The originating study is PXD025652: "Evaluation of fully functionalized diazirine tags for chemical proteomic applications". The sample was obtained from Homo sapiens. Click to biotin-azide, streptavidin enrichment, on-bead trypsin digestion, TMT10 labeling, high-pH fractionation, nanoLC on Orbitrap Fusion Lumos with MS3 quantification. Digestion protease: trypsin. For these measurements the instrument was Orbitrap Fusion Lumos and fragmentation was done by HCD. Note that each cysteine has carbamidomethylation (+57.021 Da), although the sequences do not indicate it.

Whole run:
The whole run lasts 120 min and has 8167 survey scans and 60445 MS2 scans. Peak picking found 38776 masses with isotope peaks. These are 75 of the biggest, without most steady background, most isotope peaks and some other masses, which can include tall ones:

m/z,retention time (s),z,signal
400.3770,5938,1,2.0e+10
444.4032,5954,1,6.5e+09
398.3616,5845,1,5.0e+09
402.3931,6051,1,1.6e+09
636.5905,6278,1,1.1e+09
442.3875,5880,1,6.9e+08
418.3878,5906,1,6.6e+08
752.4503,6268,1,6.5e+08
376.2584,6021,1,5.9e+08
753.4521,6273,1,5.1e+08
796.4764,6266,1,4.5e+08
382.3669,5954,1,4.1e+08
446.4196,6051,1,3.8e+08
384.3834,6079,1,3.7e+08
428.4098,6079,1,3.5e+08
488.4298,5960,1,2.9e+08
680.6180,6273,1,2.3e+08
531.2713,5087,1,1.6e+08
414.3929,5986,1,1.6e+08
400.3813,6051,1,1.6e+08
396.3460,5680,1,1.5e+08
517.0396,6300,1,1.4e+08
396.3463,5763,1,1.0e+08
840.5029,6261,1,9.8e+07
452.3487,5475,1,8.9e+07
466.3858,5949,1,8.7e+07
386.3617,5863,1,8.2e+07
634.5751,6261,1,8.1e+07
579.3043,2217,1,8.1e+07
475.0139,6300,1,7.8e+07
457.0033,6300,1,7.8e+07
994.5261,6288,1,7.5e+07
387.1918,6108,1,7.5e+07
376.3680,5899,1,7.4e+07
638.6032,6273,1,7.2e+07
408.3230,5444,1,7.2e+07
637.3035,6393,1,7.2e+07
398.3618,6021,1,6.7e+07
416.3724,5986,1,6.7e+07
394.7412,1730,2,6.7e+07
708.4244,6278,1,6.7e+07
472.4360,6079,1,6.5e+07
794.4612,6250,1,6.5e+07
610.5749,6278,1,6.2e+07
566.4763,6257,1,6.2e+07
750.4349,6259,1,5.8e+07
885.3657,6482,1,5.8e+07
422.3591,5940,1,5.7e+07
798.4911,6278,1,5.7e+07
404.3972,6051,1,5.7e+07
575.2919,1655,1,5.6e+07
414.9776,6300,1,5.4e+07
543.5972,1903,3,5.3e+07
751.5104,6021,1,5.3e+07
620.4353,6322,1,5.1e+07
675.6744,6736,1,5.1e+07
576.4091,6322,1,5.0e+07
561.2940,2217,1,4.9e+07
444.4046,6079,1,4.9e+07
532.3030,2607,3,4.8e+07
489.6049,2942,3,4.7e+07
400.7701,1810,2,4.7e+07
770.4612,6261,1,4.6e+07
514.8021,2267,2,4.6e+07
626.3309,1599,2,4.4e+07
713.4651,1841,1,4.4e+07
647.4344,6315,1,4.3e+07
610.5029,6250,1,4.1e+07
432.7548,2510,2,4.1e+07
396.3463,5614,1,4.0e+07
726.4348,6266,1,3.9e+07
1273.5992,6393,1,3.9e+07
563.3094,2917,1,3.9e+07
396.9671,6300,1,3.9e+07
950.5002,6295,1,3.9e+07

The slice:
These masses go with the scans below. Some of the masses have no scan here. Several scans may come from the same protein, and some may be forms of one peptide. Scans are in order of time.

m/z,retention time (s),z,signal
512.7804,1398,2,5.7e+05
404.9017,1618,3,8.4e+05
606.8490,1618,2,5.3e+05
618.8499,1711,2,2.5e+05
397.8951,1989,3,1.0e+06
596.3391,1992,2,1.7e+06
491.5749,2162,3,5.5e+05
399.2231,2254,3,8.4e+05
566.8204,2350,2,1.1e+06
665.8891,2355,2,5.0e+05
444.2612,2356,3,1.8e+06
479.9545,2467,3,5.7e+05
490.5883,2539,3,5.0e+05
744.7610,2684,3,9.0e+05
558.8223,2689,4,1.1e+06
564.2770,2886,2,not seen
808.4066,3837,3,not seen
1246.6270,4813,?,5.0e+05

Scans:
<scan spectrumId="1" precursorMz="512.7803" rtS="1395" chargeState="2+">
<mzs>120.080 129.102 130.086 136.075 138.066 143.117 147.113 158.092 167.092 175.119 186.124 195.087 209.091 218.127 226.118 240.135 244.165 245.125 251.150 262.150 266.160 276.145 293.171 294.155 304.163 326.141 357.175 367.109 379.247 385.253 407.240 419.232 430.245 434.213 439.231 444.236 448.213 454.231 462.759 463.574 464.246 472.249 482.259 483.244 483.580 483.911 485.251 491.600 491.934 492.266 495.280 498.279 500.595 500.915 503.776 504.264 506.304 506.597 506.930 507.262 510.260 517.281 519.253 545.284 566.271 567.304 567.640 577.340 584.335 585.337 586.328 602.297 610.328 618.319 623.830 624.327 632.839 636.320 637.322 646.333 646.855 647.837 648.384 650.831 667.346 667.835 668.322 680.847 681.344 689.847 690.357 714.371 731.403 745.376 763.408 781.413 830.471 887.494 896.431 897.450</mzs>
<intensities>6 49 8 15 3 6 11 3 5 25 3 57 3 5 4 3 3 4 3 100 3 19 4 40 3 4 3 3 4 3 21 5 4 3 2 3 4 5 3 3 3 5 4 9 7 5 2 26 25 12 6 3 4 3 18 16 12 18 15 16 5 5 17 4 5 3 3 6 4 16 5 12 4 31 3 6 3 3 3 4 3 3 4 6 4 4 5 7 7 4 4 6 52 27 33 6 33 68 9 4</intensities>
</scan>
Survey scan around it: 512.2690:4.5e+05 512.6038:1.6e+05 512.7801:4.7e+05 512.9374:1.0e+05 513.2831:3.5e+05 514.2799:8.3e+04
Interpretation: HGVIVAADSR
Certainty: 99%
Protein: Proteasome subunit beta type-5 (PSMB5, P28074)
Assignments: y1-17 (158.092); a2 (167.092); y1 (175.119); b2 (195.087); y2-17 (245.125); y2 (262.150); a3 (266.160); b3-18 (276.145); b3 (294.155); internal VAAD (357.175); a4 (379.247); b4 (407.240); y4 (448.213); prec-18^2+ (503.776); prec-17^2+ (504.264); b5 (506.304); y5 (519.253); b6 (577.340); y6 (618.319); b7 (648.384); y7-17 (714.371); y7 (731.403); b8 (763.408); y8 (830.471); y9 (887.494)

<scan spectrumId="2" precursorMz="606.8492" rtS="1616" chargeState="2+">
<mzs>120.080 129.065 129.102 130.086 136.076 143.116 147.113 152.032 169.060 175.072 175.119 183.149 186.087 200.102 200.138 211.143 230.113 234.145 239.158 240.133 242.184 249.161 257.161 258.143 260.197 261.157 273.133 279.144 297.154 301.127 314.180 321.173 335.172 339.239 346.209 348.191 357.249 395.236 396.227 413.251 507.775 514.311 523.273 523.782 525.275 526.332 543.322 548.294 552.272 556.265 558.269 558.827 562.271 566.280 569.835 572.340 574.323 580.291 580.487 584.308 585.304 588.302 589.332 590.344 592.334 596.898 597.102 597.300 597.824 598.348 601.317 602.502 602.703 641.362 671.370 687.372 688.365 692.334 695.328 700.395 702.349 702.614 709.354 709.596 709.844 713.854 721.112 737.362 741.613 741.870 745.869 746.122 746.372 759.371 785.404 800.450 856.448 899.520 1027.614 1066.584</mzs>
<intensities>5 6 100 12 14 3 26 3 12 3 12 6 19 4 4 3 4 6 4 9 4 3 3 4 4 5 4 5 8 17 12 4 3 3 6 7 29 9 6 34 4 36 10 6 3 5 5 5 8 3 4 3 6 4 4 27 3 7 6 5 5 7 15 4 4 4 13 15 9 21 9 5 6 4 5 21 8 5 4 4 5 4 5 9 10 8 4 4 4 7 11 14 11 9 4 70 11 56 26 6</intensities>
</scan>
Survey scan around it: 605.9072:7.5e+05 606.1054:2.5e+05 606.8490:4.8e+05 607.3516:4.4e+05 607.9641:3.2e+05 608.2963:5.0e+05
Interpretation: GQKVLDSGAPIK
Certainty: 99%
Protein: ATP synthase F(1) complex subunit beta, mitochondrial (ATP5F1B, P06576)
Assignments: internal GA (129.065); y1-18 (129.102); y1-17 (130.086); y1 (147.113); b2-17 (169.060); internal PI-28 (183.149); b2 (186.087); internal PI (211.143); y2-18 (242.184); internal QK (257.161); y2 (260.197); b3-17 (297.154); b3 (314.180); y3-18 (339.239); y3 (357.249); b4-18 (395.236); b4-17 (396.227); b4 (413.251); y10^2+ (514.311); b5 (526.332); y6 (572.340); b6 (641.362); y7 (687.372); y8 (800.450); b9 (856.448); y9 (899.520); y10 (1027.614); b11 (1066.584)

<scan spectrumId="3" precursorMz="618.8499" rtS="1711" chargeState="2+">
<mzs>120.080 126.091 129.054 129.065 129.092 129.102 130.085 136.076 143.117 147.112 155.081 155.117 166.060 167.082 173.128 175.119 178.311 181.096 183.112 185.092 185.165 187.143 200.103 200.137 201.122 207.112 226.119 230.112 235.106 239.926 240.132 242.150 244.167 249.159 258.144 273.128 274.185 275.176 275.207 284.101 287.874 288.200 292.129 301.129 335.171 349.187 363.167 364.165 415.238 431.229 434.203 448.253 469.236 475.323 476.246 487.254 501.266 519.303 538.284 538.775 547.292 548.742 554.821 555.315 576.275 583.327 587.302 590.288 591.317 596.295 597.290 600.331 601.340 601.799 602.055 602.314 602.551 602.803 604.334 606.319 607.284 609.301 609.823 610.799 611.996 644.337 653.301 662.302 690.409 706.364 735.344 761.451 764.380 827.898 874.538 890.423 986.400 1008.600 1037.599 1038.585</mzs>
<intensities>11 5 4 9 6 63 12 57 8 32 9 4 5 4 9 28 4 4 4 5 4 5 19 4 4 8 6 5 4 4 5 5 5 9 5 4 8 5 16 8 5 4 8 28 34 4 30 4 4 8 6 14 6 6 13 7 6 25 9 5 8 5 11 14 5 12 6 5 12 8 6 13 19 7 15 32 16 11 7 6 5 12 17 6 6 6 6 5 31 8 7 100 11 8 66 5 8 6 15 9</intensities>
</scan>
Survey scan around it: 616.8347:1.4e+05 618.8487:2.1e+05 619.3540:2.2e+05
Interpretation: AGAYIASQTVKK
Certainty: 99%
Protein: Proteasome subunit beta type-5 (PSMB5, P28074)
Assignments: b2 (129.065); y1-18 (129.102); y1-17 (130.085); imm(Y) (136.076); y1 (147.112); b3 (200.103); y2 (275.207); internal GAY (292.129); a4 (335.171); b4 (363.167); a5 (448.253); y4 (475.323); b5 (476.246); y9^2+ (519.303); b6 (547.292); y10^2+ (554.821); y11^2+ (583.327); y6 (690.409); y7 (761.451); y8 (874.538); y9 (1037.599)

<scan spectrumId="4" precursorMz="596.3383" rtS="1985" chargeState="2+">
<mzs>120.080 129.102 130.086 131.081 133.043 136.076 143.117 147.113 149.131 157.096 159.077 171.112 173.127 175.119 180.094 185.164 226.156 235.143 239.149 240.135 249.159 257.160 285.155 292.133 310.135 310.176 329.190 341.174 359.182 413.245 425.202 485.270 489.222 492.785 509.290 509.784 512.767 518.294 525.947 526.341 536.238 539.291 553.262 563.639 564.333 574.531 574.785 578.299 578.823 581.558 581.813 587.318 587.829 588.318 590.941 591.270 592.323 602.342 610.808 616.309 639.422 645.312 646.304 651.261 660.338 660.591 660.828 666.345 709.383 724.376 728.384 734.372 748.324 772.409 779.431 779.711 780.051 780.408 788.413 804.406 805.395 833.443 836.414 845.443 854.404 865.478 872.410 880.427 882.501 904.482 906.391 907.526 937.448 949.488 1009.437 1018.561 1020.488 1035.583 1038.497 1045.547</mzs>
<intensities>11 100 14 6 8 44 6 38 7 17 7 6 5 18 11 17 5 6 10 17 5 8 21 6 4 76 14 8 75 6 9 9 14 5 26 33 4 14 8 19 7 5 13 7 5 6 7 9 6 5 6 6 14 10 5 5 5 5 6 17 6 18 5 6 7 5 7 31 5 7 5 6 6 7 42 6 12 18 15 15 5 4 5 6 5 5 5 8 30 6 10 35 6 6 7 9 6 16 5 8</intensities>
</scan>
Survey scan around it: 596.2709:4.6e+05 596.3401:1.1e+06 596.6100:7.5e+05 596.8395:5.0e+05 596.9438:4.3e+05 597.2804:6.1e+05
Interpretation: GVQKILQDYK
Certainty: 99%
Protein: ATP synthase F(1) complex subunit beta, mitochondrial (ATP5F1B, P06576)
Assignments: a2 (129.102); y1-17 (130.086); imm(Y) (136.076); y1 (147.113); b2 (157.096); a3 (257.160); b3 (285.155); y2 (310.176); b4 (413.245); y3 (425.202); y8-18^2+ (509.290); y8-17^2+ (509.784); y8^2+ (518.294); b5 (526.341); y4-17 (536.238); y4 (553.262); prec-17^2+ (587.829); b6 (639.422); y5 (666.345); y6 (779.431); b8-17 (865.478); b8 (882.501); y7 (907.526); y8-17 (1018.561); y8 (1035.583)

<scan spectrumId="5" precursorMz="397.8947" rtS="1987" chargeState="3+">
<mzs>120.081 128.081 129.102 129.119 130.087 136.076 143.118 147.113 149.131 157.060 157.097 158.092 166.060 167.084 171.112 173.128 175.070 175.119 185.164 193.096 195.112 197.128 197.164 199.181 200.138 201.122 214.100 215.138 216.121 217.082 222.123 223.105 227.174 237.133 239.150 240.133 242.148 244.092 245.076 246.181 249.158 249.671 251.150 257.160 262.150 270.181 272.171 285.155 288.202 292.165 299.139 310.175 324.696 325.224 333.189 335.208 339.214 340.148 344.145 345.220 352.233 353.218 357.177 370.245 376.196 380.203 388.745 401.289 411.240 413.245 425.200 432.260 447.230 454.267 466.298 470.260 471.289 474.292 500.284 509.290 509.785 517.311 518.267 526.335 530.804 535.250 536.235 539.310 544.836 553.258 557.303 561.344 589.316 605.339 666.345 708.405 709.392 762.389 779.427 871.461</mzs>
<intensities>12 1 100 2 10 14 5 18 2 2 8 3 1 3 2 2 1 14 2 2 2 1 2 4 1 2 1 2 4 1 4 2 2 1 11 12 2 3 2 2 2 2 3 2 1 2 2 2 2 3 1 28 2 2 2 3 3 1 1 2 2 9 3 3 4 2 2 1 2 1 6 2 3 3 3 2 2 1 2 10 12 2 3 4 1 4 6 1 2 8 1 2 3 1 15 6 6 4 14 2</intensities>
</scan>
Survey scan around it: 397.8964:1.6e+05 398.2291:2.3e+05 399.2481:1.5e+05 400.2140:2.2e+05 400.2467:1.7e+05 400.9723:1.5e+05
Same neutral mass as scan 4, in a different charge state and at about the same time. Shared peaks include scan 4's b4, b5, y1, y2, y3, y4, y5 and y6.
Interpretation: GVQKILQDYK
Certainty: 99%
Protein: ATP synthase F(1) complex subunit beta, mitochondrial (ATP5F1B, P06576)
Assignments: a2 (129.102); y1-17 (130.087); imm(Y) (136.076); y1 (147.113); b2 (157.097); internal IL-28 (199.181); internal IL (227.174); internal LQ (242.148); internal QD (244.092); a3 (257.160); b3 (285.155); y2-18 (292.165); y2 (310.175); internal LQD (357.177); internal QKI (370.245); b4 (413.245); y3 (425.200); y7^2+ (454.267); internal ILQD (470.260); y8-18^2+ (509.290); y8-17^2+ (509.785); b5 (526.335); y4-18 (535.250); y4-17 (536.235); y4 (553.258); y5 (666.345); y6 (779.427)
Probable second peptide in the scan: VGKFPFAANSR, 3+, precursor 398.55. Ions: y1 (175.119); y2 (262.150); b4 (432.260); y4 (447.230); y5 (518.267); y7 (762.389)

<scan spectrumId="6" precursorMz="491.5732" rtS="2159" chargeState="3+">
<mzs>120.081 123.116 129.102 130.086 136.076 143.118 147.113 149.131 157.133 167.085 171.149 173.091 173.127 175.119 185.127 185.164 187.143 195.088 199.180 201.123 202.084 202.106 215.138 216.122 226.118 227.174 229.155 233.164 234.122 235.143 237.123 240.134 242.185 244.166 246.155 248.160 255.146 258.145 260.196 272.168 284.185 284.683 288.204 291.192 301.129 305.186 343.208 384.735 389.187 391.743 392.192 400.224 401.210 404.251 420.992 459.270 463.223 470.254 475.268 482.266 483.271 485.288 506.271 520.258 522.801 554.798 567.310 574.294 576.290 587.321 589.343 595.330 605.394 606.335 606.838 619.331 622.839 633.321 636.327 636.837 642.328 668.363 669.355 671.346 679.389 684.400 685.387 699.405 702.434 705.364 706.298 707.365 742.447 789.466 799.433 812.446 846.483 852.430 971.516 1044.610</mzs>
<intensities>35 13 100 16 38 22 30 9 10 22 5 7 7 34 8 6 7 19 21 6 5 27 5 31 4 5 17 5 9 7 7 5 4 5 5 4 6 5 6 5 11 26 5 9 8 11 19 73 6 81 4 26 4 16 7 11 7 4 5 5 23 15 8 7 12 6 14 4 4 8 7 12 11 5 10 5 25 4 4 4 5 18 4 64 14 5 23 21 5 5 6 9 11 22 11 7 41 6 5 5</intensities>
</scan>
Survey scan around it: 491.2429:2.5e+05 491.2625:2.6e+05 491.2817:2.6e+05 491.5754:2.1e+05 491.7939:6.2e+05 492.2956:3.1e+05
Interpretation: SNYHFGVTYVGTK
Certainty: 90%
Protein: Mitochondrial import receptor subunit TOM40 homolog (TOMM40, O96008)
Assignments: imm(F) (120.081); y1-18 (129.102); y1-17 (130.086); imm(Y) (136.076); y1 (147.113); b2 (202.084); y2 (248.160); y3 (305.186); y4 (404.251); y10^2+ (554.798); y5 (567.310); y11^2+ (636.327); y6 (668.363); b6 (706.298); y9 (971.516)

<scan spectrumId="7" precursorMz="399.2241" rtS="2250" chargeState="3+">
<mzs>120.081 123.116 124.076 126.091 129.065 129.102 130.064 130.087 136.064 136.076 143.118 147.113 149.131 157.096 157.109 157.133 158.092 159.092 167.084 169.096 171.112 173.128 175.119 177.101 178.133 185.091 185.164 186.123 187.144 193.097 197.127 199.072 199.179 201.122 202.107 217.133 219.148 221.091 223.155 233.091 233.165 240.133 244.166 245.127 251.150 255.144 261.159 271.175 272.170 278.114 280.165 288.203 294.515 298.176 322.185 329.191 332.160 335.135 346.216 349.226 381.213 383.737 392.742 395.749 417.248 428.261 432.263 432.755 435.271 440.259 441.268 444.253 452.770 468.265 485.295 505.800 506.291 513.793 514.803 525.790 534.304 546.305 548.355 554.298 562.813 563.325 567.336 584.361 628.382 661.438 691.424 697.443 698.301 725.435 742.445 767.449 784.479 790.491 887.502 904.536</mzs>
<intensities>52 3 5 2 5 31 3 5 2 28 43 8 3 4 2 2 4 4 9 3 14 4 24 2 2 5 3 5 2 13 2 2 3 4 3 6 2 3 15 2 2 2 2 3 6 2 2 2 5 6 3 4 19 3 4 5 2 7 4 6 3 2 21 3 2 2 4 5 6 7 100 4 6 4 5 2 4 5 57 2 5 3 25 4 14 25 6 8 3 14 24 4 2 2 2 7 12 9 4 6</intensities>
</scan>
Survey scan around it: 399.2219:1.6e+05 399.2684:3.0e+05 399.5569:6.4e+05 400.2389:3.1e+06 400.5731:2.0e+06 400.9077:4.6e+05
Interpretation: AGYNVKQLFR
Certainty: 99%
Protein: Ras-related protein Rab-6A (RAB6A, P20340) (or a close relative)
Assignments: imm(F) (120.081); b2 (129.065); imm(Y) (136.076); y1-18 (157.109); y1-17 (158.092); y1 (175.119); y2 (322.185); internal GYN (335.135); y5^2+ (346.216); y6^2+ (395.749); y3 (435.271); y7-17^2+ (444.253); y7^2+ (452.770); y8-17^2+ (525.790); y8^2+ (534.304); y4-17 (546.305); y9-17^2+ (554.298); y9^2+ (562.813); y4 (563.325); y5 (691.424); y6 (790.491); y7-17 (887.502); y7 (904.536)

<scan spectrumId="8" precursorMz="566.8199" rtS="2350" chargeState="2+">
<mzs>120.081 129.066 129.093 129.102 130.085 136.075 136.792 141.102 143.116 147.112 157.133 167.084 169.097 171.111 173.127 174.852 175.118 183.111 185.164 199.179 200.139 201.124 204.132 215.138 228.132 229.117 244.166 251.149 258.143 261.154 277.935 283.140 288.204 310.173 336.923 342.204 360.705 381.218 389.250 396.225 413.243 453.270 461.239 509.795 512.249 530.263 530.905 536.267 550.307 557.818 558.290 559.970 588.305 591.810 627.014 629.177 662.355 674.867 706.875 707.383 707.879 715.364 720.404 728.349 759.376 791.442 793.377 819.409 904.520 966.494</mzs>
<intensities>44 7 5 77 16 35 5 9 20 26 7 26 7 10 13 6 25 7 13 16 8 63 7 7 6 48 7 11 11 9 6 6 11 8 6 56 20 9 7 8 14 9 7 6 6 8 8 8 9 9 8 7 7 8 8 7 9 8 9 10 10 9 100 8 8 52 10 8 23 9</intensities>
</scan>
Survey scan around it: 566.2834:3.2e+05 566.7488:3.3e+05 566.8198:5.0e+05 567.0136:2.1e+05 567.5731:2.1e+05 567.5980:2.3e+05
Interpretation: DLLAPYAKGGK
Certainty: 99%
Protein: ATP synthase F(1) complex subunit beta, mitochondrial (ATP5F1B, P06576)
Assignments: y1-18 (129.102); y1-17 (130.085); imm(Y) (136.075); internal AP-28 (141.102); y1 (147.112); internal AP (169.097); internal AK (200.139); a2 (201.124); y2 (204.132); b2 (229.117); y3 (261.154); b3 (342.204); y7^2+ (360.705); y4 (389.250); y8^2+ (396.225); b4 (413.243); prec-18^2+ (557.818); y7 (720.404); y8 (791.442); y9 (904.520)

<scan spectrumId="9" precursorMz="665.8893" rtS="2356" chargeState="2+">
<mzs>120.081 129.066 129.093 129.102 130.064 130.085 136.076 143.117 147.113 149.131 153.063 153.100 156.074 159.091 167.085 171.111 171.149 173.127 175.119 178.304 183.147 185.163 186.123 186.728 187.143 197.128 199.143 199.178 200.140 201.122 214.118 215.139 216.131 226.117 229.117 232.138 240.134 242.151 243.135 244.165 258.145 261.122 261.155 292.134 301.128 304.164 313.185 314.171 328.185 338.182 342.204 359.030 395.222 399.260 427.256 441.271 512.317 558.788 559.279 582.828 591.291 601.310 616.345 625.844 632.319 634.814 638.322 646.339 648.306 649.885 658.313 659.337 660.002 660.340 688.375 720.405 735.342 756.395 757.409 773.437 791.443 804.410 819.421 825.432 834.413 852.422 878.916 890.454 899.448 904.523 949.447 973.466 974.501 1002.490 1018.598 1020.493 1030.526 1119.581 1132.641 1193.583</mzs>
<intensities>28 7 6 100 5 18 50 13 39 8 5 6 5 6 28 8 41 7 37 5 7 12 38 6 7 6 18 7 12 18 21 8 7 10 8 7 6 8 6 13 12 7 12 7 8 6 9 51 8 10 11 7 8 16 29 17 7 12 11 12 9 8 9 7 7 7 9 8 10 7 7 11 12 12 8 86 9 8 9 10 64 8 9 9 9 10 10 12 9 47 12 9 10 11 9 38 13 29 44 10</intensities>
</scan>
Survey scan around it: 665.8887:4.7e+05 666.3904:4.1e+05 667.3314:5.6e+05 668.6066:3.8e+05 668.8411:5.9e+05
Relative to scan 8, this peptide measures about 198.14 Da heavier. Recurring here: that scan's y1, y3, y7, y8 and y9. Shifted by that mass: scan 8's b2 to 427.256 (b4 here).
Interpretation: VVDLLAPYAKGGK
Certainty: 99%
Protein: ATP synthase F(1) complex subunit beta, mitochondrial (ATP5F1B, P06576)
Assignments: y1-18 (129.102); y1-17 (130.085); imm(Y) (136.076); y1 (147.113); a2 (171.149); y2-18 (186.123); b2 (199.143); y3 (261.155); b3 (314.171); internal VDL (328.185); internal DLL (342.204); a4 (399.260); b4 (427.256); internal VDLL (441.271); y12^2+ (616.345); y7 (720.405); y8 (791.443); y9 (904.523); y11 (1132.641)

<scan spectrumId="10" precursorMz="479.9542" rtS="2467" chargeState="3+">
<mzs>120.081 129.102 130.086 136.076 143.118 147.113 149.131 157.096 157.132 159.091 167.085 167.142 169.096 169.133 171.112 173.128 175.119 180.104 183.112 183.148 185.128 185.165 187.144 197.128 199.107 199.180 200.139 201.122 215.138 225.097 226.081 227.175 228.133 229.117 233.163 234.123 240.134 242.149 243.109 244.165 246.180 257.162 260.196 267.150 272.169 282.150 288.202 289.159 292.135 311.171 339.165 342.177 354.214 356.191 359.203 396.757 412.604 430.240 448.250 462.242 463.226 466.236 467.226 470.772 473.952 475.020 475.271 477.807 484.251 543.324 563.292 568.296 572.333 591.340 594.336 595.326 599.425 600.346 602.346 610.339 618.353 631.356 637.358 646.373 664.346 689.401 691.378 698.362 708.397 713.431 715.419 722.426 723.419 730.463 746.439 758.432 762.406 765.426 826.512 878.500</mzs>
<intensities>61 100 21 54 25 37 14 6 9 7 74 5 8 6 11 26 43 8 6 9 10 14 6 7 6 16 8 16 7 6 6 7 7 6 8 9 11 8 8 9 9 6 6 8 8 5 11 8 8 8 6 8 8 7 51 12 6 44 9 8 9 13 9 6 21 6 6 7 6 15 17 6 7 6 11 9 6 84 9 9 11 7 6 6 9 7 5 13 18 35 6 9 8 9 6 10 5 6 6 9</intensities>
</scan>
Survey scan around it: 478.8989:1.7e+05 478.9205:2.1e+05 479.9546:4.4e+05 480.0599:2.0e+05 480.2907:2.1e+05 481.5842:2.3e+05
Interpretation: QNIQKILGLAPSR
Certainty: 99%
Protein: Calcium load-activated calcium channel (TMCO1, Q9UM00)
Assignments: y1 (175.119); y3^2+ (180.104); b2-18 (225.097); b2-17 (226.081); internal GLA (242.149); b2 (243.109); y5^2+ (272.169); b3-17 (339.165); y3-17 (342.177); b6-18^2+ (354.214); b3 (356.191); y3 (359.203); y4 (430.240); b4-18 (466.236); b4-17 (467.226); prec-18^3+ (473.952); y9^2+ (477.807); b4 (484.251); y5 (543.324); b5-18 (594.336); b5-17 (595.326); y6 (600.346); b6-17 (708.397); y7 (713.431); y8 (826.512); b8-17 (878.500)

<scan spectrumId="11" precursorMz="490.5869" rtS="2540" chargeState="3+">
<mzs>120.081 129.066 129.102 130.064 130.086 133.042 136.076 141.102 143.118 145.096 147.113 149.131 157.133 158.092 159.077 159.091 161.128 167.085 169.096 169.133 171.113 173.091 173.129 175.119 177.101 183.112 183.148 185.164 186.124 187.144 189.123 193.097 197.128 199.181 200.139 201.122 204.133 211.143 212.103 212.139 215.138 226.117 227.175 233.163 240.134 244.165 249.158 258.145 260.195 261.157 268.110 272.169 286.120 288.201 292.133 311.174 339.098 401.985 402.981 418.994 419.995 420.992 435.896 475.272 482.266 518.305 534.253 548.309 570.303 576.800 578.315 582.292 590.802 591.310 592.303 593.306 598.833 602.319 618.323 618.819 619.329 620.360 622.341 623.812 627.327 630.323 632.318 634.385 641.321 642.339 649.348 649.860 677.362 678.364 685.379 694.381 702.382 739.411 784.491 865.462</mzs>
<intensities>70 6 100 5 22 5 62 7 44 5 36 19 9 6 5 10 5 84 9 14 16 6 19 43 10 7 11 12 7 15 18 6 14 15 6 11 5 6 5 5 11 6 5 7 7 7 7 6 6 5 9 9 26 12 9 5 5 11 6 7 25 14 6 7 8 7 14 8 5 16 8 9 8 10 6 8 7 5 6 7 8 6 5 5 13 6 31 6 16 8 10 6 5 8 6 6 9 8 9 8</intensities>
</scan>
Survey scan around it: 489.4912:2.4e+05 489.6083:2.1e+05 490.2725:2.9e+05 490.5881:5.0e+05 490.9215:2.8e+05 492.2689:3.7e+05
Interpretation: KNKFQCGFGLTIG
Certainty: 90%
Protein: Mitochondrial import receptor subunit TOM40 homolog (TOMM40, O96008)
Assignments: imm(F) (120.081); imm(C(cam)) (133.042); y2-18 (171.113); b3^2+ (186.124); y2 (189.123); b2-17 (226.117); b4 (518.305); b9^2+ (534.253); b10-17^2+ (582.292); b10^2+ (590.802); b11-18^2+ (632.318); b11^2+ (641.321)

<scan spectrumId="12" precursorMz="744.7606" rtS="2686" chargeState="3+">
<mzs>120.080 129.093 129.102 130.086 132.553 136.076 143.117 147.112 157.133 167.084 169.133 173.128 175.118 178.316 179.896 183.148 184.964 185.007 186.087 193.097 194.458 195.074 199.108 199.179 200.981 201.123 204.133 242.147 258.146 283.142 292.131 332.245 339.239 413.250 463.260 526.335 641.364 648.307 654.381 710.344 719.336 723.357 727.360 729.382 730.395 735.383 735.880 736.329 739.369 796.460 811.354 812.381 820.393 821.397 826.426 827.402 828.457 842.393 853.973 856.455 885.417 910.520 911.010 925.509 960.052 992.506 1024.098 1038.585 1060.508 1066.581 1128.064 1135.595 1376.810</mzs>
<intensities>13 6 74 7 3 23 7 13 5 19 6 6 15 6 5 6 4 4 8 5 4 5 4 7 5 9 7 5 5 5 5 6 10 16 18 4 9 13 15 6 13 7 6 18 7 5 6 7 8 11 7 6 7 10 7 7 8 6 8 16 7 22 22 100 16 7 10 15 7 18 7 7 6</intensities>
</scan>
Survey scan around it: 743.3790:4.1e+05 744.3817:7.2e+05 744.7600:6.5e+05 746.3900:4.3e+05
Against scan 2, this peptide measures about 1019.58 Da heavier. Shared peaks include that scan's b2, b4, b5, b6, b9 and b11. Moved by the same mass, divided by the ion's charge: that scan's y3 to 1376.810 (y13 here), y10^2+ to 1024.098 (y20^2+ here).
Interpretation: GQKVLDSGAPIKIPVGPETLGR
Certainty: 99%
Protein: ATP synthase F(1) complex subunit beta, mitochondrial (ATP5F1B, P06576)
Assignments: y1 (175.118); b2 (186.087); internal PIK (339.239); b4 (413.250); y9^2+ (463.260); b5 (526.335); b6 (641.364); b13^2+ (654.381); y7 (729.382); y16^2+ (796.460); y8 (828.457); y17^2+ (853.973); b9 (856.455); y18^2+ (910.520); y9 (925.509); y19^2+ (960.052); y20^2+ (1024.098); y10 (1038.585); b11 (1066.581); y13 (1376.810)

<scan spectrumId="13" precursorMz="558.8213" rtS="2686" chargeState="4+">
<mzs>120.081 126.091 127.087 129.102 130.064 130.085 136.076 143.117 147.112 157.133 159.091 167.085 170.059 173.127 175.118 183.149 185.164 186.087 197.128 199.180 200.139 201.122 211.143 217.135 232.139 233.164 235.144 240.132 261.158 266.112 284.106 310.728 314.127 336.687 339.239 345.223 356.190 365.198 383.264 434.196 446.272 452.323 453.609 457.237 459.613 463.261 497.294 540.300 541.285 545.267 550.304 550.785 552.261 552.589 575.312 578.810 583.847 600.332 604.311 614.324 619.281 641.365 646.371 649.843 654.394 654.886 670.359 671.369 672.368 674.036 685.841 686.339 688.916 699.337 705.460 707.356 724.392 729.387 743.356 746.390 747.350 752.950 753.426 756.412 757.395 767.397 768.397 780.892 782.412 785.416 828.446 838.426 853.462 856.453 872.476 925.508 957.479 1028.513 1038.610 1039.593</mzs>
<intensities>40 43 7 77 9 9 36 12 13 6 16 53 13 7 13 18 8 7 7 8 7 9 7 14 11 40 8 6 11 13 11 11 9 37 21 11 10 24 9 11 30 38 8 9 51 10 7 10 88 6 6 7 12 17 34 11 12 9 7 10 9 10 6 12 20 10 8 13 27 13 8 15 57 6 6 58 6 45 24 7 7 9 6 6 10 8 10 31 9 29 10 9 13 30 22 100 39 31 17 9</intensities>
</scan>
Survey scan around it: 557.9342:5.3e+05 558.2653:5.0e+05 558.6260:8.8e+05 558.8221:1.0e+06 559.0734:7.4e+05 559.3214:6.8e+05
The same neutral mass as scan 12, at another charge and at about the same time. The peaks in common include that scan's b6, b9, b13^2+, y1, y7, y8, y9 and y9^2+.
Interpretation: GQKVLDSGAPIKIPVGPETLGR
Certainty: 99%
Protein: ATP synthase F(1) complex subunit beta, mitochondrial (ATP5F1B, P06576)
Assignments: y1 (175.118); b2 (186.087); y2 (232.139); y6^2+ (336.687); internal PIK (339.239); y3 (345.223); b7-17^2+ (356.190); y7^2+ (365.198); y4 (446.272); internal PIKI (452.323); y13^3+ (459.613); y9^2+ (463.261); y5 (575.312); y11^2+ (583.847); b6 (641.365); b13^2+ (654.394); y6 (672.368); y13^2+ (688.916); y7 (729.387); y15^2+ (752.950); b8-18 (767.397); b8-17 (768.397); b8 (785.416); y8 (828.446); b9 (856.453); y9 (925.508)

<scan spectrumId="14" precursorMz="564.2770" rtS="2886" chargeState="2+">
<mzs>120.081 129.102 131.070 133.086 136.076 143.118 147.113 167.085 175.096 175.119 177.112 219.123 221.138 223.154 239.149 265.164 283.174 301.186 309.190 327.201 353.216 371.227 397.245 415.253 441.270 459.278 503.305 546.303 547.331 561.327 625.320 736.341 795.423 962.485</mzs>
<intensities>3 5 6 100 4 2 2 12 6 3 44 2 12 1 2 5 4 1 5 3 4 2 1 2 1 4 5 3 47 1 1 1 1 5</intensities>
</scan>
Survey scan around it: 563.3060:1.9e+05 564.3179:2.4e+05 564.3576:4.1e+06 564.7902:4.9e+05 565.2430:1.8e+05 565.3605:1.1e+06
Interpretation: none found

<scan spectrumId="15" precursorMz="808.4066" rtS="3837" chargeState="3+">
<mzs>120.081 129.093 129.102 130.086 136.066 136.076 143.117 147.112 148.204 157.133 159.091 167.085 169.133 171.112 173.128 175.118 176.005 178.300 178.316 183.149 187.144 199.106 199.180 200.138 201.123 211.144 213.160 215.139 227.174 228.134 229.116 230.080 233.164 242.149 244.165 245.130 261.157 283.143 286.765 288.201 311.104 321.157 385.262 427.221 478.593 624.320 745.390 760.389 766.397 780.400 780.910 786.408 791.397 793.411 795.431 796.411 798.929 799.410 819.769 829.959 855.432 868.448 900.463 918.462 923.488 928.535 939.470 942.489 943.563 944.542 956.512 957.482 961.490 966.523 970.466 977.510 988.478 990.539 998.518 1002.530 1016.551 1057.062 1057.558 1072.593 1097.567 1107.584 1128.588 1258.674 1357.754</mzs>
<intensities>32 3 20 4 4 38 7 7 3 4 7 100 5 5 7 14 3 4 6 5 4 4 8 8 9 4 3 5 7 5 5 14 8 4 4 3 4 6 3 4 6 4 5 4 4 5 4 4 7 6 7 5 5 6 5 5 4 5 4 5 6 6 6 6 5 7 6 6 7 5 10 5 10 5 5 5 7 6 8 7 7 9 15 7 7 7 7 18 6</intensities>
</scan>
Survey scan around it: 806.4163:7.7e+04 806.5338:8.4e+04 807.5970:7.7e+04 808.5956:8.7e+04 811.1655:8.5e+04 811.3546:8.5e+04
Interpretation: YM(+15.99)NSGPVVAMVWEGLNVVKTGR
Certainty: 90%
Protein: Nucleoside diphosphate kinase B (NME2, P22392) (or a close relative)
Assignments: imm(Y) (136.076); imm(W) (159.091); y1 (175.118); b2 (311.104); y15^2+ (829.959); y9 (943.563); y18^2+ (956.512); y20^2+ (1057.062); y20^2+ 13C (1057.558); y10 (1072.593); y11 (1258.674); y12 (1357.754)

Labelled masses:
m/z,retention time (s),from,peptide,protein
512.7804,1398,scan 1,HGVIVAADSR,PSMB5
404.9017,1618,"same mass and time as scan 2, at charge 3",GQKVLDSGAPIK,ATP5F1B
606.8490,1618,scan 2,GQKVLDSGAPIK,ATP5F1B
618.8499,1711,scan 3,AGAYIASQTVKK,PSMB5
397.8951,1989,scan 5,GVQKILQDYK,ATP5F1B
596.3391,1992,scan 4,GVQKILQDYK,ATP5F1B
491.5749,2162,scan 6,SNYHFGVTYVGTK,TOMM40
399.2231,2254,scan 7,AGYNVKQLFR,RAB6A (or a close relative)
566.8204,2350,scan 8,DLLAPYAKGGK,ATP5F1B
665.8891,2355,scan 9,VVDLLAPYAKGGK,ATP5F1B
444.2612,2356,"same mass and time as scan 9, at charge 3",VVDLLAPYAKGGK,ATP5F1B
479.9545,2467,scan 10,QNIQKILGLAPSR,TMCO1
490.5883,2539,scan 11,KNKFQCGFGLTIG,TOMM40
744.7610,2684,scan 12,GQKVLDSGAPIKIPVGPETLGR,ATP5F1B
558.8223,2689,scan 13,GQKVLDSGAPIKIPVGPETLGR,ATP5F1B
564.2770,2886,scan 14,not assigned,-
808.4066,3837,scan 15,YM(+15.99)NSGPVVAMVWEGLNVVKTGR,NME2 (or a close relative)
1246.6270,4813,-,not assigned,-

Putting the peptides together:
- Scans 1 and 3: 2 peptides of Proteasome subunit beta type-5 (PSMB5, P28074). These scans cover residues 69-78 and 81-92 of its 263 residues.
- Scans 2, 4, 5, 8, 9, 12 and 13: 5 peptides of ATP synthase F(1) complex subunit beta, mitochondrial (ATP5F1B, P06576). These scans cover residues 122-143, 189-201 and 423-432 of its 529 residues.
- Scans 6 and 11: 2 peptides of Mitochondrial import receptor subunit TOM40 homolog (TOMM40, O96008). These scans cover residues 127-139 and 349-361 of its 361 residues.